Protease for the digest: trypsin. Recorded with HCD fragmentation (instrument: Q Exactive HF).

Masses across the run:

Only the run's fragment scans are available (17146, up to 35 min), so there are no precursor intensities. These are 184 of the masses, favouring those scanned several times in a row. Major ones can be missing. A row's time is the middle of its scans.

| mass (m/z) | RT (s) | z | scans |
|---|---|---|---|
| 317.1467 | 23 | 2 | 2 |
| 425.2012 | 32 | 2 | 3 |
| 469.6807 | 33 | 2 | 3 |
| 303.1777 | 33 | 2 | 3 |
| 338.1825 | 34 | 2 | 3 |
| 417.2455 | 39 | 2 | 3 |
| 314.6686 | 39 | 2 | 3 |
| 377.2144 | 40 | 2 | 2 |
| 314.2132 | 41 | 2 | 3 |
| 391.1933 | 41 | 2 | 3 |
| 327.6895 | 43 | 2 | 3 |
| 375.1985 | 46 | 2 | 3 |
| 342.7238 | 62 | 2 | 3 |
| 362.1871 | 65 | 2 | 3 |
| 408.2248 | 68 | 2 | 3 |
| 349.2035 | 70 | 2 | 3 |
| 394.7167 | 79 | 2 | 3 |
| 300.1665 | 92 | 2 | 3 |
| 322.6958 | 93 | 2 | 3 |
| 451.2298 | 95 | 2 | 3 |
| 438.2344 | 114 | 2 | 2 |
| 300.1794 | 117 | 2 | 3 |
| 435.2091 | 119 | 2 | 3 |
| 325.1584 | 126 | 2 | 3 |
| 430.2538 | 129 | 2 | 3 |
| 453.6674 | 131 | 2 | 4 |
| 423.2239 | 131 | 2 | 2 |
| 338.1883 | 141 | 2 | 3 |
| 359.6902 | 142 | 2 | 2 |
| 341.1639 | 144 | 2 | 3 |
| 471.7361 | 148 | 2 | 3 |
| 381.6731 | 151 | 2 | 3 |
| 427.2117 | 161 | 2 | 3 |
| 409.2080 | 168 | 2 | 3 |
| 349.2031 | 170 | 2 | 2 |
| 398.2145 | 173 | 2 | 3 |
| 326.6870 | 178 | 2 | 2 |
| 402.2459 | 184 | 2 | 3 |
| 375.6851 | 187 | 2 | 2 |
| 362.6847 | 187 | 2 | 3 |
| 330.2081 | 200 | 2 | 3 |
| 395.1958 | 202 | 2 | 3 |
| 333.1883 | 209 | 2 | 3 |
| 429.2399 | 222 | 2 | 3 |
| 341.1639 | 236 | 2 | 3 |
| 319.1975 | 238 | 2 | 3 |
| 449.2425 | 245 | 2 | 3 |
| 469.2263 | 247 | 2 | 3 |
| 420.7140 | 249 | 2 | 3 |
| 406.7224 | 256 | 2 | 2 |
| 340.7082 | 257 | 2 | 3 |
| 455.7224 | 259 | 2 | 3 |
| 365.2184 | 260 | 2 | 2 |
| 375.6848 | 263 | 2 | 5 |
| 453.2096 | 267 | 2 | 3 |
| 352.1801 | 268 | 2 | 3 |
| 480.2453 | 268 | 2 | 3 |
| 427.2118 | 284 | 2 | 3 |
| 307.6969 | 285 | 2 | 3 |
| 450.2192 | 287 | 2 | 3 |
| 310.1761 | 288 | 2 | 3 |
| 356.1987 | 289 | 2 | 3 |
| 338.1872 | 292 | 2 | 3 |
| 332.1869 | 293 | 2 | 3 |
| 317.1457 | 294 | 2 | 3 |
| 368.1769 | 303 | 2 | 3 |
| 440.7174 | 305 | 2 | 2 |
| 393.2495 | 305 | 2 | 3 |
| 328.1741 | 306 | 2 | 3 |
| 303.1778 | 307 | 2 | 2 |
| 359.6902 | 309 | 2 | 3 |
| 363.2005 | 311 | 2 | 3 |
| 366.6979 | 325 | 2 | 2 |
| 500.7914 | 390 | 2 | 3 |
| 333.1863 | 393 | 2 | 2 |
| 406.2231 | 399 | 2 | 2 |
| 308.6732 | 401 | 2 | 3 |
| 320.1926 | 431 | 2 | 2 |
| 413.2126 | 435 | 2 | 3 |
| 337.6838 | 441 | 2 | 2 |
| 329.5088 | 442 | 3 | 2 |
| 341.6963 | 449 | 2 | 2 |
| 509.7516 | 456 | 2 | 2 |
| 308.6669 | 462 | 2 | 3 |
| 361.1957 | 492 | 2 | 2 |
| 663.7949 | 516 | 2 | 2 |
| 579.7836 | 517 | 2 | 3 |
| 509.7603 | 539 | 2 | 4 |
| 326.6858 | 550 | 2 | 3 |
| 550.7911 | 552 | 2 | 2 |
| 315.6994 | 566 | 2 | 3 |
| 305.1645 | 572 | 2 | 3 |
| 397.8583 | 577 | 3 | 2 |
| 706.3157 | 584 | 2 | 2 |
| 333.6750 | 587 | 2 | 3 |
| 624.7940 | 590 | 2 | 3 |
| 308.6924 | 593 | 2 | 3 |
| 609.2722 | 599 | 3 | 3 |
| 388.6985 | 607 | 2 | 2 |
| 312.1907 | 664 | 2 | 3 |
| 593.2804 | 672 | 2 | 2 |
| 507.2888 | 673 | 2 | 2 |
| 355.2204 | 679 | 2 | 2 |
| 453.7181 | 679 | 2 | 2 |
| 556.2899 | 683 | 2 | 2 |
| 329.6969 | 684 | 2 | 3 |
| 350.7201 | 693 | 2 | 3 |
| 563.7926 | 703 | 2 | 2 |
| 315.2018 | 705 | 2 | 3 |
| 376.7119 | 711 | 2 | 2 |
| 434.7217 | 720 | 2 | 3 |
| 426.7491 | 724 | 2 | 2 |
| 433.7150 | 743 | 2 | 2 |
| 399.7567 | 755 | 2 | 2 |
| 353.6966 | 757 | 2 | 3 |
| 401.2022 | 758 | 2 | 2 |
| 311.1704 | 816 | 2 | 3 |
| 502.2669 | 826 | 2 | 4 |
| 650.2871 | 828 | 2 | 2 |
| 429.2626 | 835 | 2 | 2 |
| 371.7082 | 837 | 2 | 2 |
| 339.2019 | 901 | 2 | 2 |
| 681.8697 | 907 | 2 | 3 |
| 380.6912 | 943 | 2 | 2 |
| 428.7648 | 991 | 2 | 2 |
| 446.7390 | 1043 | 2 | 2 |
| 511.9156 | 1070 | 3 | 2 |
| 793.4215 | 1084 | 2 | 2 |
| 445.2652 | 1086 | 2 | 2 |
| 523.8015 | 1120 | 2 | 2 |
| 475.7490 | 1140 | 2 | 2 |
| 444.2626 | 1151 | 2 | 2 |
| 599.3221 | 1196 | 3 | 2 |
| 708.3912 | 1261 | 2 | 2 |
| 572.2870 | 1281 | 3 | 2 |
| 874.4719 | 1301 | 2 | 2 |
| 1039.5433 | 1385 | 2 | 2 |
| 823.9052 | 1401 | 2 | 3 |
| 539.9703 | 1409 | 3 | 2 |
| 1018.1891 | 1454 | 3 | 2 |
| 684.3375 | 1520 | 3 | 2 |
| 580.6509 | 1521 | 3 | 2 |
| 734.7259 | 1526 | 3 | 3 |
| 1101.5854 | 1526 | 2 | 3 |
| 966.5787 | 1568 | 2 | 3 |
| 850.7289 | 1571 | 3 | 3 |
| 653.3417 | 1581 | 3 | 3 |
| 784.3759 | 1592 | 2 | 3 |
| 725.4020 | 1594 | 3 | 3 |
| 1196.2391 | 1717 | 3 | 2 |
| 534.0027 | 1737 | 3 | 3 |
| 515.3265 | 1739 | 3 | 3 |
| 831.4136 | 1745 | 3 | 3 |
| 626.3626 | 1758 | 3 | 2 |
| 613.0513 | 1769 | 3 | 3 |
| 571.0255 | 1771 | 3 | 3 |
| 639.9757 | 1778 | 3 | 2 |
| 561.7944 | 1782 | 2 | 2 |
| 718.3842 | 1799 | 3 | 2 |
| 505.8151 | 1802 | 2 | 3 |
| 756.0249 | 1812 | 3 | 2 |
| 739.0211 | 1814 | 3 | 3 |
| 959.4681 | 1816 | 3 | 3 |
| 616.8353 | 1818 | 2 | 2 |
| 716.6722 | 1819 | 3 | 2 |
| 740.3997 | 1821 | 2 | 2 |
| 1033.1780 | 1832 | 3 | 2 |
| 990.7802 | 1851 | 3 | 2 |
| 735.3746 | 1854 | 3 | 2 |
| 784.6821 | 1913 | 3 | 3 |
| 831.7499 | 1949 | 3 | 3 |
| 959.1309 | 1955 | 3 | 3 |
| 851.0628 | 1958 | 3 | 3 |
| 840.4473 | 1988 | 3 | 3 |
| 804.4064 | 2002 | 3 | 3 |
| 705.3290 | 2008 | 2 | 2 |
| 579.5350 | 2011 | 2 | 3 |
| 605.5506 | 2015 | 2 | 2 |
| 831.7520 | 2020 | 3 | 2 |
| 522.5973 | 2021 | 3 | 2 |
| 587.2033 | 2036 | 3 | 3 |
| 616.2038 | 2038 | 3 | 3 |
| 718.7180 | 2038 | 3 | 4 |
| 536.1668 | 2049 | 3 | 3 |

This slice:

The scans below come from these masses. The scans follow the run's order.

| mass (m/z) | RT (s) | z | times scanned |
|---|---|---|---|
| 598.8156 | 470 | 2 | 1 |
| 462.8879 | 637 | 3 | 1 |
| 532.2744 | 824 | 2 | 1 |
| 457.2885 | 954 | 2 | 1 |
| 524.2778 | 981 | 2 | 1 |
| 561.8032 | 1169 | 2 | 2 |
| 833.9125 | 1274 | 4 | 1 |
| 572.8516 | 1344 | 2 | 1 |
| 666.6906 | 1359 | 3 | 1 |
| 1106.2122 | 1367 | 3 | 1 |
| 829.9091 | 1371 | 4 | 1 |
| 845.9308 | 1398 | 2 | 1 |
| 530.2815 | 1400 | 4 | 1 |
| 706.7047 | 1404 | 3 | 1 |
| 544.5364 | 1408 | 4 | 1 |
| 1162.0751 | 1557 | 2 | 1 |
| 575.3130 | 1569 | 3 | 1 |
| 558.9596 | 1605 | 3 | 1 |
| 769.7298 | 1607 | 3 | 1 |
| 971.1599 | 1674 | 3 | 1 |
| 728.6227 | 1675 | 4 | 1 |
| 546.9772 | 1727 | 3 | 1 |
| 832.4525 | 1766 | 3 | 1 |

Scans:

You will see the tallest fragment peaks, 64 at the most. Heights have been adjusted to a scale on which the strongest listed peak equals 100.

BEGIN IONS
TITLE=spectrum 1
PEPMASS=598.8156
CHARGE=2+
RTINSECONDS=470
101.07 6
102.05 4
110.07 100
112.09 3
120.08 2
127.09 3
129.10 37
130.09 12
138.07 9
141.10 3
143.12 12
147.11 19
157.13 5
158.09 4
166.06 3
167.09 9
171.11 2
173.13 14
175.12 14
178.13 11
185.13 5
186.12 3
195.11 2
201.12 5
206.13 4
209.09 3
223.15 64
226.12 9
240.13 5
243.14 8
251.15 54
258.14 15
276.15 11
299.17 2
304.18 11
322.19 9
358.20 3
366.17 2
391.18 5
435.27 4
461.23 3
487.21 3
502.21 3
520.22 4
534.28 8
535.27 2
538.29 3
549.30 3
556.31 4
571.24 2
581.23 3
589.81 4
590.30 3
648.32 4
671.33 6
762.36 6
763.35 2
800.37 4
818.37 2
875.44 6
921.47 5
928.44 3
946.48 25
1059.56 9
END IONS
Suggested sequence: HLALNKEDEK, 99%
Peak assignments: E immonium = 102.05, H immonium = 110.07, y1-H2O = 129.10, y1-NH3 = 130.09, y1 = 147.11, LA-CO internal = 157.13, LA internal = 185.13, a2 = 223.15, NK internal = 243.14, b2 = 251.15, y2-H2O = 258.14, y2 = 276.15, b3-H2O = 304.18, b3 = 322.19, y3 = 391.18, b4 = 435.27, y4 = 520.22, precursor-H2O^2 = 589.81, precursor-NH3^2 = 590.30, y5 = 648.32, y6 = 762.36, y7 = 875.44, b8 = 921.47, y8 = 946.48, y9 = 1059.56

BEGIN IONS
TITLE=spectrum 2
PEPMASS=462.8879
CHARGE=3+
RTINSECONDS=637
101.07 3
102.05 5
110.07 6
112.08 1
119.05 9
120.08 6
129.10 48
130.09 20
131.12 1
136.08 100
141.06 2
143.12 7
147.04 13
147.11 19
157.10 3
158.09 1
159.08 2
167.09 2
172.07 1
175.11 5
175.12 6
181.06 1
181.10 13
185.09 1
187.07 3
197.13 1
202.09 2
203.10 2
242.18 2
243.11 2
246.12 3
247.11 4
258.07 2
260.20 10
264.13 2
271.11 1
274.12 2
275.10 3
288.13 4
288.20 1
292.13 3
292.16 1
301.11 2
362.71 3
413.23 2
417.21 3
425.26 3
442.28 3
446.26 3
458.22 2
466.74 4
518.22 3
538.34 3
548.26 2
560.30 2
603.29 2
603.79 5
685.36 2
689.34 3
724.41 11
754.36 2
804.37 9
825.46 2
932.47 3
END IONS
Suggested sequence: YQYKDENGELK, 99%
Peak assignments: Q immonium = 101.07, E immonium = 102.05, y1-H2O = 129.10, y1-NH3 = 130.09, Y immonium = 136.08, y1 = 147.11, GE-CO internal = 159.08, NG internal = 172.07, GE internal = 187.07, y2-H2O = 242.18, y2 = 260.20, a2 = 264.13, b2-H2O = 274.12, b2-NH3 = 275.10, b2 = 292.13, YK internal = 292.16, ENG internal = 301.11, y4 = 446.26, y8-NH3^2 = 458.22, y8^2 = 466.74, y9^2 = 548.26, y5 = 560.30, y10-H2O^2 = 603.29, y10-NH3^2 = 603.79, y6 = 689.34, y7 = 804.37, y8 = 932.47

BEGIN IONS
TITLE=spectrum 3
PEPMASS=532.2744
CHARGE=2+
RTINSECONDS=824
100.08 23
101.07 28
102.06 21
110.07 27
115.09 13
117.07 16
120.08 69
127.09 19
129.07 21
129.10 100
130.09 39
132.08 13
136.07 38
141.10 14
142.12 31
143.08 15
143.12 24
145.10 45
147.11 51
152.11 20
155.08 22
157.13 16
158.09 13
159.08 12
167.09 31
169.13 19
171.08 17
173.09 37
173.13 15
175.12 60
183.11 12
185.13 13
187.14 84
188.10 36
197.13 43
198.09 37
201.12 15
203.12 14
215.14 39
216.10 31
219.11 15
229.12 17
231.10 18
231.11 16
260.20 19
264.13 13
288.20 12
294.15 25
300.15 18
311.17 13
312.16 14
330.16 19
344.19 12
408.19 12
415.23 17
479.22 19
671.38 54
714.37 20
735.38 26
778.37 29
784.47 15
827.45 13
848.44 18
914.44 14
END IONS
Suggested sequence: ATIDALANM[+15.9949]K, 99%
Peak assignments: y1-H2O = 129.10, y1-NH3 = 130.09, a2 = 145.10, y1 = 147.11, b2-H2O = 155.08, b2 = 173.09, y2 = 294.15, y3-CH4SO = 344.19, y3 = 408.19, y4-CH4SO = 415.23, y4 = 479.22, y7-CH4SO = 714.37, y7 = 778.37, y8-CH4SO = 827.45

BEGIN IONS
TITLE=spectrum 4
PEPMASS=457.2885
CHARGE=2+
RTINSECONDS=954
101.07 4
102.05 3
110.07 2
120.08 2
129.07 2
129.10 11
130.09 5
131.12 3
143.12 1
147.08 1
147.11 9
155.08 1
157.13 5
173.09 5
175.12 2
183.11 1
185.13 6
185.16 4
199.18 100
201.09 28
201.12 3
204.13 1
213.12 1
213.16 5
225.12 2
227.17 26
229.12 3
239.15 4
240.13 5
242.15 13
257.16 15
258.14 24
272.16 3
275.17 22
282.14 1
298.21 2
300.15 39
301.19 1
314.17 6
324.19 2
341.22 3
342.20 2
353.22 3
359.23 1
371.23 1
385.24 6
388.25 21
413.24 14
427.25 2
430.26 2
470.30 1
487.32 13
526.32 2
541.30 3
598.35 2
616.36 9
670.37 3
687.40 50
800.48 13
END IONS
Suggested sequence: [+57.0215]-LEILLQK, 75% or anything else, 25%
Peak assignments: Q immonium = 101.07, E immonium = 102.05, y1-H2O = 129.10, y1-NH3 = 130.09, a1 = 143.12, y1 = 147.11, y2-H2O = 257.16, y2-NH3 = 258.14, a2 = 272.16, y2 = 275.17, b2-H2O = 282.14, b2 = 300.15, y3-NH3 = 371.23, a3 = 385.24, y3 = 388.25, b3 = 413.24, b4 = 526.32

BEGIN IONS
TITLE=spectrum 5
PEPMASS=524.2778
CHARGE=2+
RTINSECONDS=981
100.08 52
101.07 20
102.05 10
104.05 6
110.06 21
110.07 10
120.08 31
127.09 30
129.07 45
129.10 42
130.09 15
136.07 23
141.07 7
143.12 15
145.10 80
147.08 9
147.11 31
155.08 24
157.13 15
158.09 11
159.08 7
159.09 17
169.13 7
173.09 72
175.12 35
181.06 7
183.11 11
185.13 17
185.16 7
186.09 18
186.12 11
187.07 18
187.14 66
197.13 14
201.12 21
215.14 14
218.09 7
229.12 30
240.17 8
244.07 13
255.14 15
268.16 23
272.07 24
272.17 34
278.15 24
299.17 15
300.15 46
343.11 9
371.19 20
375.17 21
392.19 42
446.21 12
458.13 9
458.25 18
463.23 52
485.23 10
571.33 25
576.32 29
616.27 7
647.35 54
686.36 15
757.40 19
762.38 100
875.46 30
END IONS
Against scan 3, the neutral mass is about 15.99 Da lighter. Shared peaks include scan 3's b2 and y1. Shifted by that mass: that scan's y2 to 278.15, y3 to 392.19, y4 to 463.23, y7 to 762.38.
Suggested sequence: ATIDALANMK, 99%
Peak assignments: M immonium = 104.05, y1-H2O = 129.10, y1-NH3 = 130.09, a2 = 145.10, y1 = 147.11, b2-H2O = 155.08, b2 = 173.09, b3-H2O = 268.16, y2 = 278.15, LAN internal = 299.17, IDA internal = 300.15, DALA internal = 371.19, y3-NH3 = 375.17, y3 = 392.19, y4-NH3 = 446.21, y4 = 463.23, y5 = 576.32, y6 = 647.35, y7 = 762.38, y8 = 875.46

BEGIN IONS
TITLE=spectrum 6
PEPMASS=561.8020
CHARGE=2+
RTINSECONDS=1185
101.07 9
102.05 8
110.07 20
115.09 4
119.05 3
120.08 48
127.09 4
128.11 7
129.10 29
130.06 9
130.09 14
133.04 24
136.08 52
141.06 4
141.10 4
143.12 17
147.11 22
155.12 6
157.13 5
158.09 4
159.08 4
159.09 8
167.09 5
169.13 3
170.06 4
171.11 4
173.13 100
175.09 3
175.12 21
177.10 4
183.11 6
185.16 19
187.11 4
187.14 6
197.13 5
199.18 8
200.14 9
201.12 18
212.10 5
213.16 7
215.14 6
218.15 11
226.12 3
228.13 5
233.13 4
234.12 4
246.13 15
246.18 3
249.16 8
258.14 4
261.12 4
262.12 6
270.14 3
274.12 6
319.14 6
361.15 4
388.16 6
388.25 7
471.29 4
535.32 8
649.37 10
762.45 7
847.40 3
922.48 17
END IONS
Suggested sequence: SIC[+57.0215]LNFGIAK, 99%
Peak assignments: F immonium = 120.08, y1-H2O = 129.10, y1-NH3 = 130.09, C(cam) immonium = 133.04, y1 = 147.11, a2 = 173.13, b2-H2O = 183.11, y2-H2O = 200.14, b2 = 201.12, y2 = 218.15, NFG internal = 319.14, b3 = 361.15, C[+57.0215]LN internal = 388.16, y4 = 388.25, y5 = 535.32, y6 = 649.37, y7 = 762.45, y8 = 922.48

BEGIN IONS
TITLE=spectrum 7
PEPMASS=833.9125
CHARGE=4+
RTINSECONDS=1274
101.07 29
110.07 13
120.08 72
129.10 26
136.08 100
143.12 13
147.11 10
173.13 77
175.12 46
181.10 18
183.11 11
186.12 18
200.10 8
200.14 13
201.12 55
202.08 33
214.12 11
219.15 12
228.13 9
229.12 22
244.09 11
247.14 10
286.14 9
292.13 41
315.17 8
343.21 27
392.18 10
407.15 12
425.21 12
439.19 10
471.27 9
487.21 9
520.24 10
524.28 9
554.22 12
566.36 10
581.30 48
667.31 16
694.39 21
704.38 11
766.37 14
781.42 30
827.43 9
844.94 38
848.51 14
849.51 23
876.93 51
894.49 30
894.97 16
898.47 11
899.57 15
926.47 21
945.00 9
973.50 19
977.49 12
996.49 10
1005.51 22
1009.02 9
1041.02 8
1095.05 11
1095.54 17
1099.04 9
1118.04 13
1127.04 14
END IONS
Suggested sequence: LDYQFVSNIGDAGTVGARPDNTM[+15.9949]LSLGVSYR, 99%
Peak assignments: Q immonium = 101.07, F immonium = 120.08, Y immonium = 136.08, y1 = 175.12, NI-CO internal = 200.14, a2 = 201.12, SN internal = 202.08, FV-CO internal = 219.15, NI internal = 228.13, b2 = 229.12, GDA internal = 244.09, FV internal = 247.14, IGD internal = 286.14, YQ internal = 292.13, SNI internal = 315.17, b3 = 392.18, DYQ internal = 407.15, y3 = 425.21, YQF internal = 439.19, b4 = 520.24, y4 = 524.28, DYQF internal = 554.22, y5 = 581.30, b5 = 667.31, y6 = 694.39, b6 = 766.37, y7 = 781.42, y16-CH4SO^2 = 844.94, y16^2 = 876.93, y17^2 = 926.47, y19-H2O^2 = 996.49, y19^2 = 1005.51, y20-CH4SO^2 = 1009.02, y20^2 = 1041.02, y22-CH4SO^2 = 1095.05, y22-CH4SO^2+i = 1095.54, y22-H2O^2 = 1118.04, y22^2 = 1127.04

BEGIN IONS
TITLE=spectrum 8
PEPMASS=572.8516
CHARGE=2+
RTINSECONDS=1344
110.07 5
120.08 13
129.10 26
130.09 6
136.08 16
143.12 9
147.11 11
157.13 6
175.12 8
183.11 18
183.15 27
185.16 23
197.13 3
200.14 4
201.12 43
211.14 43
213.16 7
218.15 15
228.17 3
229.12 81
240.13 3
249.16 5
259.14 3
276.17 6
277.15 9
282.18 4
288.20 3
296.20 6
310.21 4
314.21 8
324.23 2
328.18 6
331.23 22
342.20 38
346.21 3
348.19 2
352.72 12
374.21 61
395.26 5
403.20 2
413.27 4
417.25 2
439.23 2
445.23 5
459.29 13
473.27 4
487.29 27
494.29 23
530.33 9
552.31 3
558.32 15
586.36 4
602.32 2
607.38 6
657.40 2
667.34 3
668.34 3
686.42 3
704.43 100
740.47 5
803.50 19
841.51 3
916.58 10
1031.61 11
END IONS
Suggested sequence: IDIVPLYLAK, 99%
Peak assignments: y1-H2O = 129.10, y1-NH3 = 130.09, Y immonium = 136.08, y1 = 147.11, PL-CO internal = 183.15, IV-CO internal = 185.16, VP internal = 197.13, y2-H2O = 200.14, a2 = 201.12, PL internal = 211.14, IV internal = 213.16, y2 = 218.15, b2 = 229.12, LY-CO internal = 249.16, LY internal = 277.15, IVP internal = 310.21, a3 = 314.21, DIV internal = 328.18, y3 = 331.23, b3 = 342.20, YLA internal = 348.19, y6^2 = 352.72, PLY internal = 374.21, VPLY internal = 473.27, PLYL internal = 487.29, y4 = 494.29, PLYLA internal = 558.32, y5 = 607.38, y6 = 704.43, y7 = 803.50, y8 = 916.58, y9 = 1031.61

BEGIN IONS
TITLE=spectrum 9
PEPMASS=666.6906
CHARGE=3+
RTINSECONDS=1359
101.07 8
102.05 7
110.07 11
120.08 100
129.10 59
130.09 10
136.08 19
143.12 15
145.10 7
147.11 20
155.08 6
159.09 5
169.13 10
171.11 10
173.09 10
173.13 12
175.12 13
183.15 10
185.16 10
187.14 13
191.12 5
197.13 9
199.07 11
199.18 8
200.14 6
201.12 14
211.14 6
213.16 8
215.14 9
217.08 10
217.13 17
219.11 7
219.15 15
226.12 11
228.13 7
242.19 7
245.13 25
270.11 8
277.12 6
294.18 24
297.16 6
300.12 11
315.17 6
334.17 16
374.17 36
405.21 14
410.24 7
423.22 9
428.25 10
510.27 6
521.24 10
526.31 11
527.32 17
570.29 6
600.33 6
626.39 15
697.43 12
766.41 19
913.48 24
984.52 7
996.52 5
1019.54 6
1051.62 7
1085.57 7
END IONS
Suggested sequence: ADKLVVATDTAFVPFEFK, 99%
Peak assignments: E immonium = 102.05, F immonium = 120.08, y1-H2O = 129.10, y1-NH3 = 130.09, y1 = 147.11, y2 = 294.18, b3-H2O = 297.16, b3 = 315.17, y5^2 = 334.17, PFE internal = 374.17, y3-H2O = 405.21, b4-H2O = 410.24, y3 = 423.22, b4 = 428.25, PFEF internal = 521.24, b5 = 527.32, y4 = 570.29, b6 = 626.39, b7 = 697.43, y6 = 766.41, y8 = 984.52, b11 = 1085.57

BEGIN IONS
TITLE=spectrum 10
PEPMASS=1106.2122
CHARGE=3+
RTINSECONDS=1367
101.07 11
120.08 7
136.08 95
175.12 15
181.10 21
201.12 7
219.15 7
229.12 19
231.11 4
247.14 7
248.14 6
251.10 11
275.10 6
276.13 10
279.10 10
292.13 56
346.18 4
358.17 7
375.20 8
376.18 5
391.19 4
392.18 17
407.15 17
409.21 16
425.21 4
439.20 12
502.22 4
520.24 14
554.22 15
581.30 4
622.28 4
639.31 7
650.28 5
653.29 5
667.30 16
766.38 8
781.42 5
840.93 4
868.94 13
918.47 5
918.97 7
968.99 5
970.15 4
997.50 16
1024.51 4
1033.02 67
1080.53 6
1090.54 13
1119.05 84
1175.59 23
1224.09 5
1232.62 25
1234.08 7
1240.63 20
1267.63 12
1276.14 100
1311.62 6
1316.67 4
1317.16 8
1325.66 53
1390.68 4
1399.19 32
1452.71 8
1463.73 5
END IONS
Against scan 7, the neutral mass is about 16.01 Da lighter. Recurring here: that scan's b3, b4, b5, b6, y1, y3, y5 and y7. Moved by the same mass, divided by the ion's charge: that scan's y16^2 to 868.94, y17^2 to 918.47, y19^2 to 997.50, y20^2 to 1033.02, y22^2 to 1119.05.
Suggested sequence: LDYQFVSNIGDAGTVGARPDNTMLSLGVSYR, 99%
Peak assignments: Q immonium = 101.07, F immonium = 120.08, Y immonium = 136.08, y1 = 175.12, a2 = 201.12, FV-CO internal = 219.15, b2 = 229.12, FV internal = 247.14, QF-CO internal = 248.14, SY internal = 251.10, QF internal = 276.13, DY internal = 279.10, YQ internal = 292.13, TML internal = 346.18, QFV internal = 375.20, b3 = 392.18, DYQ internal = 407.15, y3 = 425.21, YQF internal = 439.20, b4-H2O = 502.22, b4 = 520.24, DYQF internal = 554.22, y5 = 581.30, a5 = 639.31, b5-NH3 = 650.28, b5 = 667.30, b6 = 766.38, y7 = 781.42, y16^2 = 868.94, y17^2 = 918.47, y17^2+i = 918.97, y18^2 = 968.99, y19^2 = 997.50, y20-NH3^2 = 1024.51, y20^2 = 1033.02, b9 = 1080.53, y21^2 = 1090.54, y22^2 = 1119.05, y23^2 = 1175.59, y24-NH3^2 = 1224.09, y24^2 = 1232.62, y11 = 1240.63, y25^2 = 1276.14, y26-H2O^2 = 1316.67, y26-H2O^2+i = 1317.16, y26^2 = 1325.66, y27-NH3^2 = 1390.68, y27^2 = 1399.19, y13 = 1452.71

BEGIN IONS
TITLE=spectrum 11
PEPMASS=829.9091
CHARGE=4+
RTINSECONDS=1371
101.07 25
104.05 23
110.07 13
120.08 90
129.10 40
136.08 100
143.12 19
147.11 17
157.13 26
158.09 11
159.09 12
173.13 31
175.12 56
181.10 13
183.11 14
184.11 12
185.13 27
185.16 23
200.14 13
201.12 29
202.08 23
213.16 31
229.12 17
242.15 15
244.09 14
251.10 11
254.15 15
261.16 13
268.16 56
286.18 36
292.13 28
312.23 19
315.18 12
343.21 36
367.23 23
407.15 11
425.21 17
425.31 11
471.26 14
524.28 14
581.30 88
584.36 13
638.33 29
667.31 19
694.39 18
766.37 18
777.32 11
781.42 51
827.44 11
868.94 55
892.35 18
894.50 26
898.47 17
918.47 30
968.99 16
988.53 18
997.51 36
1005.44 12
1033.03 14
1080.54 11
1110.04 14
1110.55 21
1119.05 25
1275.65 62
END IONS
Same neutral mass as scan 10, at another charge and at about the same time. The peaks in common include scan 10's y5, y7, y16^2, y17^2, y18^2, y19^2, y20^2 and y22^2.
Suggested sequence: LDYQFVSNIGDAGTVGARPDNTMLSLGVSYR, 99%
Peak assignments: Q immonium = 101.07, M immonium = 104.05, F immonium = 120.08, Y immonium = 136.08, y1-NH3 = 158.09, y1 = 175.12, a2 = 201.12, SN internal = 202.08, b2 = 229.12, GDA internal = 244.09, SY internal = 251.10, YQ internal = 292.13, DYQ internal = 407.15, y3 = 425.21, y4 = 524.28, y5 = 581.30, b5 = 667.31, y6 = 694.39, b6 = 766.37, y7 = 781.42, y16^2 = 868.94, y8 = 894.50, y17^2 = 918.47, y18^2 = 968.99, y19^2 = 997.51, y20^2 = 1033.03, b9 = 1080.54, y22-H2O^2 = 1110.04, y22-H2O^2+i = 1110.55, y22^2 = 1119.05

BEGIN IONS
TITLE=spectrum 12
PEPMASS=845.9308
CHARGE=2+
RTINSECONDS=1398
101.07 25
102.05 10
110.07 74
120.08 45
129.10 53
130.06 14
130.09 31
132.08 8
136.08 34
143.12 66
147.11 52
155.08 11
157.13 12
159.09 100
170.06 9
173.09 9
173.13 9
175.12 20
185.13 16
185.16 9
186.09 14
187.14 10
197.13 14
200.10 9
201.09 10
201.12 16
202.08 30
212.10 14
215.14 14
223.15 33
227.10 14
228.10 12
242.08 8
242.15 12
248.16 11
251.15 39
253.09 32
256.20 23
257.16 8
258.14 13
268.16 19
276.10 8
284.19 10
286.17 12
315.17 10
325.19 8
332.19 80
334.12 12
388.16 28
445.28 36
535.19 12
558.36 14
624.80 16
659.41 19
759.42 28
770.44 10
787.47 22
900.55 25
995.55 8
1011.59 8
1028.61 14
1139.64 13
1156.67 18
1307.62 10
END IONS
Suggested sequence: SNWM[+15.9949]QQIQTLIGQK, 99%
Peak assignments: Q immonium = 101.07, y1-H2O = 129.10, y1-NH3 = 130.09, y1 = 147.11, W immonium = 159.09, b2 = 202.08, y2-H2O = 257.16, y2-NH3 = 258.14, LIG internal = 284.19, y3-NH3 = 315.17, y3 = 332.19, b3 = 388.16, y4 = 445.28, b4 = 535.19, y5 = 558.36, y6 = 659.41, y7-NH3 = 770.44, y7 = 787.47, y8 = 900.55, y9-NH3 = 1011.59, y9 = 1028.61, y10-NH3 = 1139.64, y10 = 1156.67

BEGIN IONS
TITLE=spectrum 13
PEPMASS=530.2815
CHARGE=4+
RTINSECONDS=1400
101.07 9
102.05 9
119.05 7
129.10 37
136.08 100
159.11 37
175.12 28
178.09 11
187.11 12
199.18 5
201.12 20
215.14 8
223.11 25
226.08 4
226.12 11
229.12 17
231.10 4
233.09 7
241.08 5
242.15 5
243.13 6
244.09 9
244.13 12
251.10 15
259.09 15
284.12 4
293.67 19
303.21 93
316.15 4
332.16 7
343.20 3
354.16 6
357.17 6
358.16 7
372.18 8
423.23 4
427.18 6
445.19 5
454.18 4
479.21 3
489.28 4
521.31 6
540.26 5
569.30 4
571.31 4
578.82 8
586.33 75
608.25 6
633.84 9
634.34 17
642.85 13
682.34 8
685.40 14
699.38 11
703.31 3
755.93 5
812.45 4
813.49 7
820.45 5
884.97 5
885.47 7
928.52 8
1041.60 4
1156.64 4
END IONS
Suggested sequence: YSVEELIQDLDKVPADKR, 99%
Peak assignments: Q immonium = 101.07, E immonium = 102.05, Y immonium = 136.08, SV-CO internal = 159.11, y1 = 175.12, SV internal = 187.11, VE-CO internal = 201.12, EL-CO internal = 215.14, a2 = 223.11, VE internal = 229.12, EE-CO internal = 231.10, b2-H2O = 233.09, EE-H2O internal = 241.08, IQ internal = 242.15, EL internal = 243.13, QD internal = 244.09, DK internal = 244.13, b2 = 251.10, EE internal = 259.09, PAD internal = 284.12, y5^2 = 293.67, y2 = 303.21, SVE internal = 316.15, b3-H2O = 332.16, y6^2 = 343.20, EEL-H2O internal = 354.16, IQD internal = 357.17, VEE internal = 358.16, EEL internal = 372.18, SVEE internal = 445.19, b4 = 479.21, y4 = 489.28, y9^2 = 521.31, y5-NH3 = 569.30, y10^2 = 578.82, y5 = 586.33, b5 = 608.25, y11-H2O^2 = 633.84, y11-NH3^2 = 634.34, y11^2 = 642.85, y6 = 685.40, y12^2 = 699.38, y13^2 = 755.93, y7 = 813.49, y14^2 = 820.45, y15^2 = 884.97, y15^2+i = 885.47, y8 = 928.52, y9 = 1041.60, y10 = 1156.64

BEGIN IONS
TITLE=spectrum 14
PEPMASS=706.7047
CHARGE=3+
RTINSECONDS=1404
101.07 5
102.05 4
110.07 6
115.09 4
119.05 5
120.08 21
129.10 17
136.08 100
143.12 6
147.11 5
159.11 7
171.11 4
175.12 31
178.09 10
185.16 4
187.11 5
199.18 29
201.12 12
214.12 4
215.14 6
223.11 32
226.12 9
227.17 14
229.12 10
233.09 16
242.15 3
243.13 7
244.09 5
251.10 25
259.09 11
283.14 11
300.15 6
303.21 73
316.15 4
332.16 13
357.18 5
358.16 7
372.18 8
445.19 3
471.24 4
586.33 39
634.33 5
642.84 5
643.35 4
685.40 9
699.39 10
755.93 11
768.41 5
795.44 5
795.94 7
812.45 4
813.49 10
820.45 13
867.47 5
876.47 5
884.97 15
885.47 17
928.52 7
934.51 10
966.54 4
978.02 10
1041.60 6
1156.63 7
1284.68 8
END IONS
The same neutral mass as scan 13, at another charge and at about the same time. Shared peaks include that scan's y8, y9, y10, y11^2, y12^2, y13^2, y14^2 and y15^2.
Suggested sequence: YSVEELIQDLDKVPADKR, 99%
Peak assignments: Q immonium = 101.07, E immonium = 102.05, Y immonium = 136.08, SV-CO internal = 159.11, y1 = 175.12, SV internal = 187.11, LI-CO internal = 199.18, VE-CO internal = 201.12, EL-CO internal = 215.14, a2 = 223.11, LI internal = 227.17, VE internal = 229.12, b2-H2O = 233.09, IQ internal = 242.15, EL internal = 243.13, QD internal = 244.09, b2 = 251.10, EE internal = 259.09, y2 = 303.21, SVE internal = 316.15, b3-H2O = 332.16, IQD internal = 357.18, VEE internal = 358.16, EEL internal = 372.18, SVEE internal = 445.19, VEEL internal = 471.24, y5 = 586.33, y11-NH3^2 = 634.33, y11^2 = 642.84, y6 = 685.40, y12^2 = 699.39, y13^2 = 755.93, y7 = 813.49, y14^2 = 820.45, y15^2 = 884.97, y15^2+i = 885.47, y8 = 928.52, y16^2 = 934.51, y17^2 = 978.02, y9 = 1041.60, y10 = 1156.63, y11 = 1284.68

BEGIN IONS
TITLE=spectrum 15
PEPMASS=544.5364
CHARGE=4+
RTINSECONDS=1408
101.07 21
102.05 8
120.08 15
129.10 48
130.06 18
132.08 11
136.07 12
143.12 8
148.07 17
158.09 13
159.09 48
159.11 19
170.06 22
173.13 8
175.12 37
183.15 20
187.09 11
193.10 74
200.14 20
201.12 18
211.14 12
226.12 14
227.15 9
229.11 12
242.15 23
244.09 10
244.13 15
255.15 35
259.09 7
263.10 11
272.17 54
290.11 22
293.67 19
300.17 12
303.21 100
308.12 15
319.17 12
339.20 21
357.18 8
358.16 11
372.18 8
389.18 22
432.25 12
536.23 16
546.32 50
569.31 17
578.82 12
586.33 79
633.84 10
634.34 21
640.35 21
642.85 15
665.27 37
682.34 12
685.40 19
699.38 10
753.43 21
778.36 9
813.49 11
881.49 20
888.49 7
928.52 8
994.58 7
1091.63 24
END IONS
Compared with scan 13, this peptide measures about 57.02 Da heavier. Shared peaks include scan 13's y5, y5^2, y6, y7, y8, y10^2, y11^2 and y12^2. Shifted by that mass: that scan's b2 to 308.12, b4 to 536.23, b5 to 665.27.
Suggested sequence: [+57.0215]-YSVEELIQDLDKVPADKR, 75% or anything else, 25%
Peak assignments: Q immonium = 101.07, E immonium = 102.05, Y immonium = 136.07, y1-NH3 = 158.09, y1 = 175.12, a1 = 193.10, VE-CO internal = 201.12, VE internal = 229.11, IQ internal = 242.15, QD internal = 244.09, DK internal = 244.13, EE internal = 259.09, b2-H2O = 290.11, y5^2 = 293.67, y2 = 303.21, b2 = 308.12, IQD internal = 357.18, VEE internal = 358.16, EEL internal = 372.18, b3-H2O = 389.18, b4 = 536.23, y10^2 = 578.82, y5 = 586.33, y11-H2O^2 = 633.84, y11-NH3^2 = 634.34, y11^2 = 642.85, b5 = 665.27, y6 = 685.40, y12^2 = 699.38, b6 = 778.36, y7 = 813.49, y8 = 928.52

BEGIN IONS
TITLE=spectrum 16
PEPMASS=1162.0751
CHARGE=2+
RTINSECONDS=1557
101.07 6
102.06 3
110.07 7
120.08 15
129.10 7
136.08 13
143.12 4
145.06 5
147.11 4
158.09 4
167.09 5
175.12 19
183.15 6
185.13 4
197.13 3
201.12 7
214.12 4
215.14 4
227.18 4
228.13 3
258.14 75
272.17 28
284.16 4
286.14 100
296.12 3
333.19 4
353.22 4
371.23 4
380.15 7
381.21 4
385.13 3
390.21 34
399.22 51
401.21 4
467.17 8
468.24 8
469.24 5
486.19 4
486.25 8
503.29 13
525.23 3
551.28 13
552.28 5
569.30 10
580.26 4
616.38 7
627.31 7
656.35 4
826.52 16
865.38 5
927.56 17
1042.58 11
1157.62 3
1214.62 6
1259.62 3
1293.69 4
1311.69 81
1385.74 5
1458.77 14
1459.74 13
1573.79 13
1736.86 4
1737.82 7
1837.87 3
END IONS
Suggested sequence: [+57.0215]-DLLSTYDFPGDDTPIIIGSAR, 70% or anything else, 30%
Peak assignments: F immonium = 120.08, Y immonium = 136.08, a1 = 145.06, y1-NH3 = 158.09, y1 = 175.12, LS internal = 201.12, LL internal = 227.18, a2 = 258.14, b2 = 286.14, y3 = 333.19, a3 = 371.23, TYD internal = 380.15, b3-H2O = 381.21, PGDD internal = 385.13, y4 = 390.21, b3 = 399.22, STYD internal = 467.17, b4-H2O = 468.24, PGDDT internal = 486.19, b4 = 486.25, y5 = 503.29, b5-H2O = 569.30, y6 = 616.38, y13^2 = 656.35, y8 = 826.52, b7 = 865.38, y9 = 927.56, y10 = 1042.58, y11 = 1157.62, y12 = 1214.62, y13-H2O = 1293.69, y13 = 1311.69, y14 = 1458.77, y15 = 1573.79, y16 = 1736.86, y17 = 1837.87

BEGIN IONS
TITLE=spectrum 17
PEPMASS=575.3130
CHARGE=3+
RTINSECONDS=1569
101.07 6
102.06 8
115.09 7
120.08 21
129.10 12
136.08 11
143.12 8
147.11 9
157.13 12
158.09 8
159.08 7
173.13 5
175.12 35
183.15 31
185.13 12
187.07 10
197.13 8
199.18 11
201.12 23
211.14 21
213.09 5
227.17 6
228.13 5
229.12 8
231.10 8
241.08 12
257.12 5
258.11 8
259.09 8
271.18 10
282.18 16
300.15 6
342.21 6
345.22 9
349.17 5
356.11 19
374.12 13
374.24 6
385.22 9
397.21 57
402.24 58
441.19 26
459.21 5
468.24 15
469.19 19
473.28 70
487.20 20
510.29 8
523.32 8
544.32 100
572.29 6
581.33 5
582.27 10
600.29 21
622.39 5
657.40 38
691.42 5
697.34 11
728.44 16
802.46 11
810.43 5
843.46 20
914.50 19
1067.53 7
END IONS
Suggested sequence: EEDILPLADALAAGGIR, 99%
Peak assignments: a1 = 102.06, LA-CO internal = 157.13, y1-NH3 = 158.09, AD-CO internal = 159.08, y1 = 175.12, LP-CO internal = 183.15, LA internal = 185.13, AD internal = 187.07, IL-CO internal = 199.18, DI-CO internal = 201.12, LP internal = 211.14, IL internal = 227.17, GGI internal = 228.13, DI internal = 229.12, a2 = 231.10, b2-H2O = 241.08, AAGG internal = 257.12, ADA internal = 258.11, b2 = 259.09, y2-NH3 = 271.18, PLA internal = 282.18, y3 = 345.22, b3-H2O = 356.11, b3 = 374.12, y4-NH3 = 385.22, PLAD internal = 397.21, y4 = 402.24, a4 = 459.21, PLADA internal = 468.24, b4-H2O = 469.19, y5 = 473.28, b4 = 487.20, y6 = 544.32, a5 = 572.29, PLADAL internal = 581.33, b5-H2O = 582.27, b5 = 600.29, y7 = 657.40, b6 = 697.34, y8 = 728.44, b7 = 810.43, y9 = 843.46, y10 = 914.50, b10 = 1067.53

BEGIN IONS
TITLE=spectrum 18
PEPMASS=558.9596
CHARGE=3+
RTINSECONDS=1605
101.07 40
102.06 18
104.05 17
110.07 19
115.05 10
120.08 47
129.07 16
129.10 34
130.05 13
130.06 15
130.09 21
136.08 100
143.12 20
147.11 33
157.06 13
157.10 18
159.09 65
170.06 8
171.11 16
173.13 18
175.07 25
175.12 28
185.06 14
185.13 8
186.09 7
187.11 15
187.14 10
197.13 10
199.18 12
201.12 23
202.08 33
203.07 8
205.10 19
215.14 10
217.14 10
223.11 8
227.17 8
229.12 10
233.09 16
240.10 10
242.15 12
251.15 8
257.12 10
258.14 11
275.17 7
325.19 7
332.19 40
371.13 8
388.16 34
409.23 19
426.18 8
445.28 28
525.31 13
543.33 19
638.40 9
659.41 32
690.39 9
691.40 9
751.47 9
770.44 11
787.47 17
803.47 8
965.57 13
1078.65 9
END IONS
Against scan 12, this peptide measures about 15.99 Da lighter. The peaks in common include scan 12's b2, b3, y1, y3, y4, y6 and y7.
Suggested sequence: SNWMQQIQTLIGQK, 99%
Peak assignments: Q immonium = 101.07, M immonium = 104.05, y1-H2O = 129.10, y1-NH3 = 130.09, y1 = 147.11, W immonium = 159.09, b2-NH3 = 185.06, b2 = 202.08, y2-NH3 = 258.14, y2 = 275.17, y3 = 332.19, b3-NH3 = 371.13, b3 = 388.16, y4 = 445.28, y6 = 659.41, y7-NH3 = 770.44, y7 = 787.47

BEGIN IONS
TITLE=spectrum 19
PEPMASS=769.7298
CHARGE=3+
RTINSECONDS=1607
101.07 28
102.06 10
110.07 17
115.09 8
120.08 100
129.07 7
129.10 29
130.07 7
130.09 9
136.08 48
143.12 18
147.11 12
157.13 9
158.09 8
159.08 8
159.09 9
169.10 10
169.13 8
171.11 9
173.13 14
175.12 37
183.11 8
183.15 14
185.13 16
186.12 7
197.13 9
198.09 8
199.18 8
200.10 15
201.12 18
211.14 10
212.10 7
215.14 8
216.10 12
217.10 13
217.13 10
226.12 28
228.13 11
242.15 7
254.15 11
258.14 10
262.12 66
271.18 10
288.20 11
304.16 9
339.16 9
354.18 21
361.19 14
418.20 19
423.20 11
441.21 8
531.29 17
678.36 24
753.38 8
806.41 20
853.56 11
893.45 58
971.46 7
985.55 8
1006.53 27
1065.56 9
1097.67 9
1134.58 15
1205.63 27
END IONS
Suggested sequence: FNVSTPQQSIAQLSQFLNER, 99%
Peak assignments: Q immonium = 101.07, E immonium = 102.06, F immonium = 120.08, IA-CO internal = 157.13, y1-NH3 = 158.09, SI-CO internal = 173.13, y1 = 175.12, SI-H2O internal = 183.11, IA internal = 185.13, QS-H2O internal = 198.09, AQ internal = 200.10, SI internal = 201.12, QS internal = 216.10, PQ internal = 226.12, LN internal = 228.13, QL internal = 242.15, b2 = 262.12, y2 = 304.16, PQQ internal = 354.18, b3 = 361.19, y3 = 418.20, PQQS internal = 441.21, y4 = 531.29, y5 = 678.36, y6 = 806.41, y7 = 893.45, b9-H2O = 971.46, y8 = 1006.53, y9 = 1134.58, y10 = 1205.63

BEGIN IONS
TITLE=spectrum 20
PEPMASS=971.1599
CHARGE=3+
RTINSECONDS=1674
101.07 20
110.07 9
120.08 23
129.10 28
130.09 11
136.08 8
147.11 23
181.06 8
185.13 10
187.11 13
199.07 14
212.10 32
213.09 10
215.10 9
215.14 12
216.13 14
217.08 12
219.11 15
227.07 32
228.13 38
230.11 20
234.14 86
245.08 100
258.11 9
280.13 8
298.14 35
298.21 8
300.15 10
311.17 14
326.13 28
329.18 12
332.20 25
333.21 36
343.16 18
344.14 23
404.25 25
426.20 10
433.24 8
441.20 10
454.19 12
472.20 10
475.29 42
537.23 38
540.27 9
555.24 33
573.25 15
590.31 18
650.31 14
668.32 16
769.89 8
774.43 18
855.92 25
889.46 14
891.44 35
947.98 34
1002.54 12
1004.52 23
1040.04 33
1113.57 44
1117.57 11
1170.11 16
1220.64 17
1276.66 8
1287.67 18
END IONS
Suggested sequence: EDVQTLFALLAGDNHGLDIDALDAAVSK, 99%
Peak assignments: Q immonium = 101.07, H immonium = 110.07, F immonium = 120.08, y1-H2O = 129.10, y1-NH3 = 130.09, y1 = 147.11, AL internal = 185.13, VS internal = 187.11, QT-H2O internal = 212.10, DV internal = 215.10, TL internal = 215.14, y2-H2O = 216.13, a2 = 217.08, FA internal = 219.11, b2-H2O = 227.07, VQ internal = 228.13, QT internal = 230.11, y2 = 234.14, b2 = 245.08, DAA internal = 258.11, ALL internal = 298.21, IDA internal = 300.15, VQT-H2O internal = 311.17, b3-H2O = 326.13, VQT internal = 329.18, LFA internal = 332.20, y3 = 333.21, DVQ internal = 343.16, b3 = 344.14, y4 = 404.25, TLFA internal = 433.24, b4-H2O = 454.19, b4 = 472.20, y5 = 475.29, b5-H2O = 555.24, b5 = 573.25, y6 = 590.31, b6-H2O = 668.32, y15^2 = 769.89, y8 = 774.43, y17^2 = 855.92, y9 = 889.46, y18^2 = 891.44, y19^2 = 947.98, y10 = 1002.54, y20^2 = 1004.52, y21^2 = 1040.04, y22^2 = 1113.57, y11 = 1117.57, y23^2 = 1170.11, y24^2 = 1220.64, y13 = 1287.67

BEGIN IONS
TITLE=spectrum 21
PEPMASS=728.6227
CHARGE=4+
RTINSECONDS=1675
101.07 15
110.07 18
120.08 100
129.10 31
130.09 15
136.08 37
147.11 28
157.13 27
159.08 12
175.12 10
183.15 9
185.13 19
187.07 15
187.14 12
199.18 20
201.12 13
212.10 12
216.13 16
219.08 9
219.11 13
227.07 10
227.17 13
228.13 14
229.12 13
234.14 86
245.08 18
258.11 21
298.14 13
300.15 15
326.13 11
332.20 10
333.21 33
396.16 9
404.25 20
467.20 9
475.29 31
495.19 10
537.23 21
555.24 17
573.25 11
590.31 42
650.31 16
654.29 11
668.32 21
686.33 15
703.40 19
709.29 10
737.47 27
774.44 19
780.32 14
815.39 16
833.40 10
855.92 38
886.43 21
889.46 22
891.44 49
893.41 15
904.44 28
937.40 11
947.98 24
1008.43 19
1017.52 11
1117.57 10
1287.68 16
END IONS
Same neutral mass as scan 20, in a different charge state and at about the same time. Shared peaks include that scan's y6, y8, y9, y11, y13, y17^2, y18^2 and y19^2.
Suggested sequence: EDVQTLFALLAGDNHGLDIDALDAAVSK, 99%
Peak assignments: Q immonium = 101.07, H immonium = 110.07, F immonium = 120.08, y1-H2O = 129.10, y1-NH3 = 130.09, y1 = 147.11, AL-CO internal = 157.13, DA-CO internal = 159.08, AL internal = 185.13, DA internal = 187.07, LL-CO internal = 199.18, LD-CO internal = 201.12, y2-H2O = 216.13, FA internal = 219.11, b2-H2O = 227.07, LL internal = 227.17, VQ internal = 228.13, LD internal = 229.12, y2 = 234.14, b2 = 245.08, DAA internal = 258.11, IDA internal = 300.15, b3-H2O = 326.13, LFA internal = 332.20, y3 = 333.21, y4 = 404.25, y5 = 475.29, b5-H2O = 555.24, b5 = 573.25, y6 = 590.31, b6-H2O = 668.32, b6 = 686.33, y7 = 703.40, y8 = 774.44, b7-H2O = 815.39, b7 = 833.40, y17^2 = 855.92, b8-H2O = 886.43, y9 = 889.46, y18^2 = 891.44, b8 = 904.44, y19^2 = 947.98, b9 = 1017.52, y11 = 1117.57, y13 = 1287.68

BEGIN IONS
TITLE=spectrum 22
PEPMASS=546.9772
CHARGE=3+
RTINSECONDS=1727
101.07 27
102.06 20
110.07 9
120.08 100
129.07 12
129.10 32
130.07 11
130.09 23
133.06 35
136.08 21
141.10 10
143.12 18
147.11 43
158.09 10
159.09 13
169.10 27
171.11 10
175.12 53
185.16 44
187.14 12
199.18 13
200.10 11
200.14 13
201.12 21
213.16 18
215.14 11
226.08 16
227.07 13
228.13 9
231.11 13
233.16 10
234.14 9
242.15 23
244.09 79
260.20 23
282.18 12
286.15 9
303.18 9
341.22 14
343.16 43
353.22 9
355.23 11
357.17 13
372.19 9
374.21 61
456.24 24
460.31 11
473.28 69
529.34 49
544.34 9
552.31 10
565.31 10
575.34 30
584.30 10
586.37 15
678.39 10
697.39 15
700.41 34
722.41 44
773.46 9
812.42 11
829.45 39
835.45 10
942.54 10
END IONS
Suggested sequence: DQVLQLIENLVAQR, 99%
Peak assignments: Q immonium = 101.07, E immonium = 102.06, y1-NH3 = 158.09, y1 = 175.12, b2-H2O = 226.08, b2-NH3 = 227.07, b2 = 244.09, y2-NH3 = 286.15, y2 = 303.18, QVL internal = 341.22, b3 = 343.16, LQL internal = 355.23, IEN internal = 357.17, y3 = 374.21, b4 = 456.24, y4 = 473.28, b5 = 584.30, y5 = 586.37, b6 = 697.39, y6 = 700.41, y7-NH3 = 812.42, y7 = 829.45, y8 = 942.54

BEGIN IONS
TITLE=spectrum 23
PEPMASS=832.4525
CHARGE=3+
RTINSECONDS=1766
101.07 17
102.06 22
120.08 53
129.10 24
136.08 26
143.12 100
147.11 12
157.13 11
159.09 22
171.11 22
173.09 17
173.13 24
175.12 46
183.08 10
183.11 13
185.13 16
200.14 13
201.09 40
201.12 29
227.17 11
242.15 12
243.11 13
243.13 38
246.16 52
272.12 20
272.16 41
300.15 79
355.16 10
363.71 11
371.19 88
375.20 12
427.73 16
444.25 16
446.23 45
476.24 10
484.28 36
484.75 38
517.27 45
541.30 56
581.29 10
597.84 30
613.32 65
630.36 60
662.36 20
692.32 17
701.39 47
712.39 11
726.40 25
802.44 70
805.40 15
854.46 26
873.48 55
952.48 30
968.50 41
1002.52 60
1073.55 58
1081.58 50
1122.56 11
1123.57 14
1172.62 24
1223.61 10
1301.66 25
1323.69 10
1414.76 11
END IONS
Suggested sequence: [+57.0215]-IEALELQNLLEVAEATAIAAEAR, 70% or IE[+57.0215]ALELQNLLEVAEATAIAAEAR, 10% or anything else, 20%
Peak assignments (first sequence): Q immonium = 101.07, E immonium = 102.06, a1 = 143.12, AL-CO internal = 157.13, b1 = 171.11, AT internal = 173.09, y1 = 175.12, EA-H2O internal = 183.08, AL internal = 185.13, EA internal = 201.09, LL internal = 227.17, LQ internal = 242.15, QN internal = 243.11, LE internal = 243.13, y2 = 246.16, AEA internal = 272.12, a2 = 272.16, b2 = 300.15, b3 = 371.19, y3 = 375.20, y4 = 446.23, b4 = 484.28, y5 = 517.27, b5 = 613.32, y6 = 630.36, y7 = 701.39, b6 = 726.40, y8 = 802.44, b7 = 854.46, y9 = 873.48, b8 = 968.50, y10 = 1002.52, y11 = 1073.55, b9 = 1081.58, y12 = 1172.62, y13 = 1301.66

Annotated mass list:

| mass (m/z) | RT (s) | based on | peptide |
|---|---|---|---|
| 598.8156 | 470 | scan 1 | HLALNKEDEK |
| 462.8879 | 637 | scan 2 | YQYKDENGELK |
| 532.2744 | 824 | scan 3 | ATIDALANM[+15.9949]K |
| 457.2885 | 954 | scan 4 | [+57.0215]-LEILLQK (uncertain) |
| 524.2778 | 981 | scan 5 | ATIDALANMK |
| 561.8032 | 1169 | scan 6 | SIC[+57.0215]LNFGIAK |
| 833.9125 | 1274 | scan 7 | LDYQFVSNIGDAGTVGARPDNTM[+15.9949]LSLGVSYR |
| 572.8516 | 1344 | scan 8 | IDIVPLYLAK |
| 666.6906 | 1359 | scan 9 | ADKLVVATDTAFVPFEFK |
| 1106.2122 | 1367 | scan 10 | LDYQFVSNIGDAGTVGARPDNTMLSLGVSYR |
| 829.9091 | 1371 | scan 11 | LDYQFVSNIGDAGTVGARPDNTMLSLGVSYR |
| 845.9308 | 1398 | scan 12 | SNWM[+15.9949]QQIQTLIGQK |
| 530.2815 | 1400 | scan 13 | YSVEELIQDLDKVPADKR |
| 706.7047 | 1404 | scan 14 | YSVEELIQDLDKVPADKR |
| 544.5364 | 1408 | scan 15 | [+57.0215]-YSVEELIQDLDKVPADKR (uncertain) |
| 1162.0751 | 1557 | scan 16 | [+57.0215]-DLLSTYDFPGDDTPIIIGSAR (uncertain) |
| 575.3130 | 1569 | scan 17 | EEDILPLADALAAGGIR |
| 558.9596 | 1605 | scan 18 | SNWMQQIQTLIGQK |
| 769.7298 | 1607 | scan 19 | FNVSTPQQSIAQLSQFLNER |
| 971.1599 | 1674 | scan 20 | EDVQTLFALLAGDNHGLDIDALDAAVSK |
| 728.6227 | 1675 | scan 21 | EDVQTLFALLAGDNHGLDIDALDAAVSK |
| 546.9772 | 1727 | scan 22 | DQVLQLIENLVAQR |
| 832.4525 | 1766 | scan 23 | [+57.0215]-IEALELQNLLEVAEATAIAAEAR (uncertain) |